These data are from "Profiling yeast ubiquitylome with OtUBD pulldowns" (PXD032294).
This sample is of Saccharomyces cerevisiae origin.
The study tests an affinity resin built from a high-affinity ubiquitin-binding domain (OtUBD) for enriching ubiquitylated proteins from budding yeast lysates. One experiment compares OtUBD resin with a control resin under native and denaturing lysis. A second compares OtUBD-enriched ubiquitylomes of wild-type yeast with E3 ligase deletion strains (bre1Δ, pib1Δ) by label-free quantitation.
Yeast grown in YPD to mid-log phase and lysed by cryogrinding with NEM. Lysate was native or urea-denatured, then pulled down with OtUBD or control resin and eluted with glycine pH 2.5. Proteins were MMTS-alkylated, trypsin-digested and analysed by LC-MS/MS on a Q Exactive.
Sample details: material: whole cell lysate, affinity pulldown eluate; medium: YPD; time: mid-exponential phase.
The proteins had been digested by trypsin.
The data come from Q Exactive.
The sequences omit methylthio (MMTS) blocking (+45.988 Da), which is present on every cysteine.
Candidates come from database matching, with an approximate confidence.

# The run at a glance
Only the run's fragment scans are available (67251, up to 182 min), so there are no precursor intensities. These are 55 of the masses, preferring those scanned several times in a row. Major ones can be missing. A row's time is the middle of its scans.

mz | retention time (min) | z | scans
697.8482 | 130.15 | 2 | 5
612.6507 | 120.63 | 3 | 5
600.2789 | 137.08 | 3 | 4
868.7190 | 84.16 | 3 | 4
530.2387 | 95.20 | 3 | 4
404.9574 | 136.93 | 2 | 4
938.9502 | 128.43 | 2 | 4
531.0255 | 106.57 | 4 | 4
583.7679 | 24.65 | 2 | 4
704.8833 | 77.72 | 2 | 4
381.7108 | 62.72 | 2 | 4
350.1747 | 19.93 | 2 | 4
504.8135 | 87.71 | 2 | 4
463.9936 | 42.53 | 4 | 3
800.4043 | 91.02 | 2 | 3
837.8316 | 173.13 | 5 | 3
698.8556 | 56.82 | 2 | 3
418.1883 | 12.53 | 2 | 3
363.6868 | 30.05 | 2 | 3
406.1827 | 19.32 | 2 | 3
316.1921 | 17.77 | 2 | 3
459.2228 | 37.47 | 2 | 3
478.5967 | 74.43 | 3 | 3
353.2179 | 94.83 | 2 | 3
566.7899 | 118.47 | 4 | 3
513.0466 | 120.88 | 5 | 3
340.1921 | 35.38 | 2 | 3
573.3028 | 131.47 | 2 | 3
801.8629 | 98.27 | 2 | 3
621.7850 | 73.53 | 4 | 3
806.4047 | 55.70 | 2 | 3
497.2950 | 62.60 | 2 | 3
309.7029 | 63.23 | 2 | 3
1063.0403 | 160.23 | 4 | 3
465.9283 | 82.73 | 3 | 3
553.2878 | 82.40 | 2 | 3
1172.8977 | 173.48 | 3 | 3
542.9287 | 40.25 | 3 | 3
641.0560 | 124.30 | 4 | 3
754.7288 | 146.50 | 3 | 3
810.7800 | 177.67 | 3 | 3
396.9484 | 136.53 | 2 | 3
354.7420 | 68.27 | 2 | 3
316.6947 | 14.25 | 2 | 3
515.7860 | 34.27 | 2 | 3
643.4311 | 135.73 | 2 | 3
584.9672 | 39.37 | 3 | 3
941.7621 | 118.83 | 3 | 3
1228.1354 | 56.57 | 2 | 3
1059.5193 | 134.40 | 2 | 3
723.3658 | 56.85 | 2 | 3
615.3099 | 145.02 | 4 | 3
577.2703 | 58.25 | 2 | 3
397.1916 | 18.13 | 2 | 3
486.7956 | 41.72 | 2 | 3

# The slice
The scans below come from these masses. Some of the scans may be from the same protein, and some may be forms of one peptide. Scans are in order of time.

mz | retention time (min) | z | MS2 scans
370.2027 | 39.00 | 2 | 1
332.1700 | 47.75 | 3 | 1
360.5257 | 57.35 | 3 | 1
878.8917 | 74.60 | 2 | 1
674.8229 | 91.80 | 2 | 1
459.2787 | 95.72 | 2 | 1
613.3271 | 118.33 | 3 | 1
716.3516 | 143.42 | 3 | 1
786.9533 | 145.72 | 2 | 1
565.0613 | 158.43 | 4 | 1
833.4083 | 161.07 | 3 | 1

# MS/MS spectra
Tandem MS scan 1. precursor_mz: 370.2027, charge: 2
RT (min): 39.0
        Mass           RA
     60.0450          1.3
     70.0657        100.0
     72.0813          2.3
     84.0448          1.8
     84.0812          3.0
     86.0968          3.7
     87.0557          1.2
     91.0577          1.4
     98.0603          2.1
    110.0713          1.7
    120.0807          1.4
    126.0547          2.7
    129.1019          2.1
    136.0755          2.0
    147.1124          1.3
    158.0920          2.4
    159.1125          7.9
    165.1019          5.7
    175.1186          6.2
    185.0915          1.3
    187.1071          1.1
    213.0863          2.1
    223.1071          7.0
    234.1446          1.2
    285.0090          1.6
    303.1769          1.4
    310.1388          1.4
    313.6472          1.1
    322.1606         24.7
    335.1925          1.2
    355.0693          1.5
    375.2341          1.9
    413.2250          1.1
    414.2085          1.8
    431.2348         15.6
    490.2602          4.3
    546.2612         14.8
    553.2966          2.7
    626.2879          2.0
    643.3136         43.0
Likeliest peptide: SVFATSK (90%)
Source protein: Nucleoporin NUP145 (NUP145, P49687)
Annotation: a1+ at 60.05; imm. V at 72.08; imm. K-NH3 at 84.08; imm. F at 120.08; y1-H2O+ at 129.10; y1+ at 147.11; a2+ at 159.11; b2+ at 187.11; y2+ at 234.14; y3+ at 335.19; y5+ at 553.30

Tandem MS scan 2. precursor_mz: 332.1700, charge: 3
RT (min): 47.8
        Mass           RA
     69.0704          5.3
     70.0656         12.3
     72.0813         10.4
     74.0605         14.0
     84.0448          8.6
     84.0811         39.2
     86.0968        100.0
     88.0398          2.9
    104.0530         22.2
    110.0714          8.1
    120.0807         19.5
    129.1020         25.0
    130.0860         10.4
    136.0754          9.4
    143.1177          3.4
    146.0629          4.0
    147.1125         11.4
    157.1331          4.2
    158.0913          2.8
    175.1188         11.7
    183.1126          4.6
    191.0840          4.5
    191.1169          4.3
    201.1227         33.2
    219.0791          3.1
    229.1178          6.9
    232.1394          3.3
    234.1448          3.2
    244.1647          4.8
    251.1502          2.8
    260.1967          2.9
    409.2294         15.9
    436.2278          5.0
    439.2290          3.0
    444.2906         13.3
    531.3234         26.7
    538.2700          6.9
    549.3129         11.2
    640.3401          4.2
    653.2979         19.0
Likeliest peptide: IDIDEPHR (99%)
Source protein: pH-response regulator protein palF/RIM8 (RIM8, P53179)
Annotation: imm. P at 70.07; imm. E-H2O at 84.04; imm. L/I at 86.10; imm. D at 88.04; imm. H at 110.07; y1-NH3+ at 158.09; y1+ at 175.12; a2+ at 201.12; b2+ at 229.12; y3+ at 409.23; y4+ at 538.27; y5+ at 653.30

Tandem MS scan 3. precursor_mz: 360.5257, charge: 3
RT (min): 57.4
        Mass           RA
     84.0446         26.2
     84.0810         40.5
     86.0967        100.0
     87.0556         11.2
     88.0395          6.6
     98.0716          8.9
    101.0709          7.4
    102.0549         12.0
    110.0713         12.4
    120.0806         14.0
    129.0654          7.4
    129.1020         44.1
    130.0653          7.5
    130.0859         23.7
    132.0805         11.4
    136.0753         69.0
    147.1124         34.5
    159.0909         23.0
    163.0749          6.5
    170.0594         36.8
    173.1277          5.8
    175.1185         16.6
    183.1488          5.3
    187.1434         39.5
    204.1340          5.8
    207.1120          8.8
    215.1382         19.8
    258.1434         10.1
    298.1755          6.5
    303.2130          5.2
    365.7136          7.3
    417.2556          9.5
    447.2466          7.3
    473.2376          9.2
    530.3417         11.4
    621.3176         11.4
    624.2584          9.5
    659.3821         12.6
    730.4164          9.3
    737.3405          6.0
Likeliest peptide: WYAELNKR (99%)
Source protein: Glycerophosphocholine phosphodiesterase GDE1 (GDE1, Q02979)
Annotation: imm. E-H2O at 84.04; imm. K-NH3 at 84.08; imm. L/I at 86.10; imm. N at 87.06; imm. E at 102.05; imm. Y at 136.08; imm. W at 159.09; y1+ at 175.12; y2+ at 303.21; y6++ at 365.71; y3+ at 417.26; y7++ at 447.25; y4+ at 530.34; y5+ at 659.38; y6+ at 730.42

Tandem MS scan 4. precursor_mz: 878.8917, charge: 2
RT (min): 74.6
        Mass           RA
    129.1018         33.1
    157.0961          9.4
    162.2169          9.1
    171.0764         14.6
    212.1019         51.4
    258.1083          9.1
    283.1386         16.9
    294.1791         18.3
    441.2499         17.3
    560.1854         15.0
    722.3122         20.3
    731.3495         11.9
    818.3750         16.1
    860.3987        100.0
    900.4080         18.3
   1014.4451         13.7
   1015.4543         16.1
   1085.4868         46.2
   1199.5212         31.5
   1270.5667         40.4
Likeliest peptide: STSPNANANDNTEFFK (90%)
Source protein: Glycerophosphocholine phosphodiesterase GDE1 (GDE1, Q02979)
Annotation: y1-H2O+ at 129.10; b2-H2O+ at 171.08; internal PN at 212.10; b3-H2O+ at 258.11; internal PNA at 283.14; y2+ at 294.18; y3+ at 441.25; y7+ at 900.41; y8+ at 1014.45; y8+ iso1 at 1015.45; y9+ at 1085.49; y10+ at 1199.52; y11+ at 1270.57

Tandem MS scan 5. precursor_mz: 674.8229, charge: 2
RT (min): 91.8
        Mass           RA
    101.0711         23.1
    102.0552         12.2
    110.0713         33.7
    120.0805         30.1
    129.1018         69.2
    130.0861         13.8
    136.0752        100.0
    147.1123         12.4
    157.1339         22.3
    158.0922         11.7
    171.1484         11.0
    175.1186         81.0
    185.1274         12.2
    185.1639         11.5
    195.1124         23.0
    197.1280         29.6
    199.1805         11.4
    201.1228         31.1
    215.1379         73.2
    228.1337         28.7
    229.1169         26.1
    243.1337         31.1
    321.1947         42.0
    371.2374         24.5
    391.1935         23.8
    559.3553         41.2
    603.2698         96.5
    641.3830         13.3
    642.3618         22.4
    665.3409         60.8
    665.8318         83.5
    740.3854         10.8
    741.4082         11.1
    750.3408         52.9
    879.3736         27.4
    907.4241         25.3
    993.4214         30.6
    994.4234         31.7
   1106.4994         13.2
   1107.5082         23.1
Likeliest peptide: EILNEFPDSER (99%)
Source protein: Nucleoporin NUP145 (NUP145, P49687)
Annotation: a1+ at 102.06; imm. F at 120.08; y1-NH3+ at 158.09; y1+ at 175.12; a2+ at 215.14; b2+ at 243.13; y3+ at 391.19; y5+ at 603.27; y6+ at 750.34; y7+ at 879.37; y8+ at 993.42; y8+ iso1 at 994.42; y9+ at 1106.50

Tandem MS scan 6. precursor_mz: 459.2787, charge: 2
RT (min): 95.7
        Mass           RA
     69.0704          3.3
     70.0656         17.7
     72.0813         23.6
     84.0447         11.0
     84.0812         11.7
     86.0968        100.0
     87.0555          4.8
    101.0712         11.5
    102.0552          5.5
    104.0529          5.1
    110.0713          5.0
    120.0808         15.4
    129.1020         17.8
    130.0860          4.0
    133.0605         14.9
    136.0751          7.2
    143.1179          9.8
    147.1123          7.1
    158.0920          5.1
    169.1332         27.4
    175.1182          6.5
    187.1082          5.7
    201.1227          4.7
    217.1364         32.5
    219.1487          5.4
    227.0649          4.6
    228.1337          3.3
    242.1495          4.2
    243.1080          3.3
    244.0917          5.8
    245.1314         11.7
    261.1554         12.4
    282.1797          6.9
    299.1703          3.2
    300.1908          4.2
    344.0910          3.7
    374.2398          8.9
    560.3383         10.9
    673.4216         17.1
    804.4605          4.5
Likeliest peptide: IMISVLNK (99%)
Source protein: Glycerophosphocholine phosphodiesterase GDE1 (GDE1, Q02979)
Annotation: imm. V at 72.08; imm. K-NH3 at 84.08; imm. L/I at 86.10; imm. N at 87.06; imm. M at 104.05; y1-H2O+ at 129.10; y1-NH3+ at 130.09; y1+ at 147.11; internal SV at 187.11; internal IS at 201.12; a2+ at 217.14; internal LN at 228.13; b2+ at 245.13; y2+ at 261.16; internal ISV-H2O at 282.18; internal ISV at 300.19; y3+ at 374.24; y5+ at 560.34; y6+ at 673.42; y7+ at 804.46

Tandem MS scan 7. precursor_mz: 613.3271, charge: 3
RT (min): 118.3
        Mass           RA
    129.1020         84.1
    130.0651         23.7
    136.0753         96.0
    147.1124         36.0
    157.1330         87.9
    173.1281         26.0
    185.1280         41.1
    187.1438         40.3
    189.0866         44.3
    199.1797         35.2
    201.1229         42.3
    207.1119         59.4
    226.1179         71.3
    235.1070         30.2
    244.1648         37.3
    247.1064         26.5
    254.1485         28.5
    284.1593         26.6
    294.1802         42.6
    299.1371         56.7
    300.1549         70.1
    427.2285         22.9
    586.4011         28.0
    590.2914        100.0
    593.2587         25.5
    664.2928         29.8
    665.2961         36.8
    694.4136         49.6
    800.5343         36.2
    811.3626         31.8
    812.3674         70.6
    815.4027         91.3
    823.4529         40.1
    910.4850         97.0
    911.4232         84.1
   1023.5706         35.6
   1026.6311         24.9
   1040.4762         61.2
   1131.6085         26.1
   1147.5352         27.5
Likeliest peptide: KSNPYPQISESSLLFK (99%)
Source protein: Nucleoporin NUP145 (NUP145, P49687)
Annotation: y1-H2O+ at 129.10; imm. Y at 136.08; y1+ at 147.11; y2+ at 294.18; b4+ at 427.23; b5+ at 590.29; y6+ at 694.41; b7+ at 815.40; y7+ at 823.45; y8+ at 910.49; y9+ at 1023.57

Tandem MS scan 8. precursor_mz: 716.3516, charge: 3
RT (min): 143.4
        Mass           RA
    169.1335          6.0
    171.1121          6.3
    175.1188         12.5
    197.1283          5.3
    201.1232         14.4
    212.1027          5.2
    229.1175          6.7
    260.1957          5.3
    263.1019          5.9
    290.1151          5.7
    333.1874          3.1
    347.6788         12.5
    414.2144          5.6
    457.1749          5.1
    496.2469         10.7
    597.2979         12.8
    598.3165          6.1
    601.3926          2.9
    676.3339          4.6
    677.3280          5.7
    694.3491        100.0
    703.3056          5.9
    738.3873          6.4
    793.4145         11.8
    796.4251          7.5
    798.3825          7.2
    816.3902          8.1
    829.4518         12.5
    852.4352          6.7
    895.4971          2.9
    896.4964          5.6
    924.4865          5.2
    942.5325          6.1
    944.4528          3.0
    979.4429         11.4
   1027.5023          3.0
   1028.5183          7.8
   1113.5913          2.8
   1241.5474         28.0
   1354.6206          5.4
Likeliest peptide: VDYSHTLYFDIVPTYGTR (99%)
Source protein: Glycerophosphocholine phosphodiesterase GDE1 (GDE1, Q02979)
Annotation: internal VP-CO at 169.13; y1+ at 175.12; internal VP at 197.13; internal DI-CO at 201.12; internal DI at 229.12; internal FD at 263.10; y3+ at 333.19; y6++ at 347.68; y4+ at 496.25; y5+ at 597.30; y6-H2O+ at 676.33; y6-NH3+ at 677.33; y6+ at 694.35; b6+ at 703.31; y7+ at 793.41; b7-H2O+ at 798.38; b7+ at 816.39; b8+ at 979.44; b10+ at 1241.55; b11+ at 1354.62

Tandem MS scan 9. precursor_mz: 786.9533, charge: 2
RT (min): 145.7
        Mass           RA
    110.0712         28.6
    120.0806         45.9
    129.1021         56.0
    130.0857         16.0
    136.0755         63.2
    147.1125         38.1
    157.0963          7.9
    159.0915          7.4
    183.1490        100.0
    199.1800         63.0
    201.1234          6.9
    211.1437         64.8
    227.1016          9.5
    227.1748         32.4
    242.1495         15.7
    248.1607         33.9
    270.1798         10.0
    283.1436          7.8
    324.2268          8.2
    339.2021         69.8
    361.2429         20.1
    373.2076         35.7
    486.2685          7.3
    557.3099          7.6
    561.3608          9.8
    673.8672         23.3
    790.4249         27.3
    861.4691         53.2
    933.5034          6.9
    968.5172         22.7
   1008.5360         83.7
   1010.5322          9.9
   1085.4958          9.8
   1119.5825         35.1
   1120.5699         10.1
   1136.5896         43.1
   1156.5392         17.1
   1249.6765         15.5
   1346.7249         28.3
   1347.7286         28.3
Likeliest peptide: ILPLQFANDSLITK (99%)
Source protein: Glycerophosphocholine phosphodiesterase GDE1 (GDE1, Q02979)
Annotation: imm. F at 120.08; y1-H2O+ at 129.10; y1-NH3+ at 130.09; y1+ at 147.11; internal LP-CO at 183.15; a2+ at 199.18; internal SL at 201.12; internal LP at 211.14; b2+ at 227.17; internal LQ at 242.15; y2+ at 248.16; b3+ at 324.23; internal PLQ at 339.20; y3+ at 361.24; internal PLQF at 486.27; internal PLQFA at 557.31; y5+ at 561.36; y12++ at 673.87; y7+ at 790.42; y8+ at 861.47; y9+ at 1008.54; y10+ at 1136.59; y11+ at 1249.68; y12+ at 1346.72; y12+ iso1 at 1347.73

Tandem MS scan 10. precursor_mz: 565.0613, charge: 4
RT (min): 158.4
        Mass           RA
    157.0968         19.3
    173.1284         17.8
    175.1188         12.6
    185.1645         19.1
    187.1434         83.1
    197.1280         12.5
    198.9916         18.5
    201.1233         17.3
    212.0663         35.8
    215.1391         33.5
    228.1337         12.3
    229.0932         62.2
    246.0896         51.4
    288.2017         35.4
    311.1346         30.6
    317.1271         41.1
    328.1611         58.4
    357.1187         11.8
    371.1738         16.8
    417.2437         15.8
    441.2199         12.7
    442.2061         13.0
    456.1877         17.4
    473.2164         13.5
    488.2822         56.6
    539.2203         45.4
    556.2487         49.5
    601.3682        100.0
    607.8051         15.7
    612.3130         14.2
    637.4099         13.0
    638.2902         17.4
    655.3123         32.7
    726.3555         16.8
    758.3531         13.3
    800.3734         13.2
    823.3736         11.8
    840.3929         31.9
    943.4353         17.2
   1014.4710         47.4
Likeliest peptide: LSYHKDDLIEIQSILAELR picked at isotope +1 (90%)
Source protein: Glycerophosphocholine phosphodiesterase GDE1 (GDE1, Q02979)
Annotation: a2+ at 173.13; y1+ at 175.12; b2+ at 201.12; y2+ at 288.20; y3+ at 417.24; y4+ at 488.28; y5+ at 601.37; b10++ at 607.81; b5-NH3+ at 612.31; b6-H2O+ at 726.36

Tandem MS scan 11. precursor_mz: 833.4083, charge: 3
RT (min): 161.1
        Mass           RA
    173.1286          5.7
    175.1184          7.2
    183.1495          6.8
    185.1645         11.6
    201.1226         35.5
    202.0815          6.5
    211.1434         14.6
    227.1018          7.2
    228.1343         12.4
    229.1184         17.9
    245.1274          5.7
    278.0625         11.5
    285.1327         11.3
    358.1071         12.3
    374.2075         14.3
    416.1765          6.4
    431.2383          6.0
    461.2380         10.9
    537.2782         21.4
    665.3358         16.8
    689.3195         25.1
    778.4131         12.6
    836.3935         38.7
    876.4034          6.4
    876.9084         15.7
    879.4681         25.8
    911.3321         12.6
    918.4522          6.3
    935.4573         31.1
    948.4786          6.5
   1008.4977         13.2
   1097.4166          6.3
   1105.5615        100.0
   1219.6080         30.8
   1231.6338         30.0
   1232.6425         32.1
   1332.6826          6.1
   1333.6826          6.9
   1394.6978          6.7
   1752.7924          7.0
Likeliest peptide: DICQSISPIYINPETLQFQSR (99%)
Source protein: pH-response regulator protein palF/RIM8 (RIM8, P53179)
Annotation: y1+ at 175.12; internal PI-CO at 183.15; a2+ at 201.12; internal PI at 211.14; internal PE at 227.10; internal IN at 228.13; b2+ at 229.12; y2-NH3+ at 245.13; internal CQ at 278.06; internal PIY at 374.21; y7-H2O++ at 431.24; internal SPIY at 461.24; y4+ at 537.28; y5+ at 665.34; y6+ at 778.41; y7+ at 879.47; y8+ at 1008.50; y9+ at 1105.56; y10+ at 1219.61; y11+ at 1332.68; y11+ iso1 at 1333.68

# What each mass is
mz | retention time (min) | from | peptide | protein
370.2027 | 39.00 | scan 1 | SVFATSK | NUP145
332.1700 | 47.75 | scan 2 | IDIDEPHR | RIM8
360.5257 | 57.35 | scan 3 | WYAELNKR | GDE1
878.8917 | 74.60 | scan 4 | STSPNANANDNTEFFK | GDE1
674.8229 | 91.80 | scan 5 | EILNEFPDSER | NUP145
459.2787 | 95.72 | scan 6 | IMISVLNK | GDE1
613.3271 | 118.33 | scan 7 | KSNPYPQISESSLLFK | NUP145
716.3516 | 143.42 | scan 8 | VDYSHTLYFDIVPTYGTR | GDE1
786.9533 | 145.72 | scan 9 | ILPLQFANDSLITK | GDE1
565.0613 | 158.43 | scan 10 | LSYHKDDLIEIQSILAELR picked at isotope +1 | GDE1
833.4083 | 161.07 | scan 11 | DICQSISPIYINPETLQFQSR | RIM8

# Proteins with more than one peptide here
- Scans 1, 5 and 7: 3 peptides of Nucleoporin NUP145 (NUP145, P49687). These scans cover residues 711-717, 809-824 and 1202-1212 of its 1317 residues.
- Scans 2 and 11: 2 peptides of pH-response regulator protein palF/RIM8 (RIM8, P53179). These scans cover residues 41-48 and 323-343 of its 542 residues.
- Scans 3, 4, 6, 8, 9 and 10: 6 peptides of Glycerophosphocholine phosphodiesterase GDE1 (GDE1, Q02979). These scans cover residues 157-175, 183-190, 216-229, 254-269, 301-308 and 765-782 of its 1223 residues.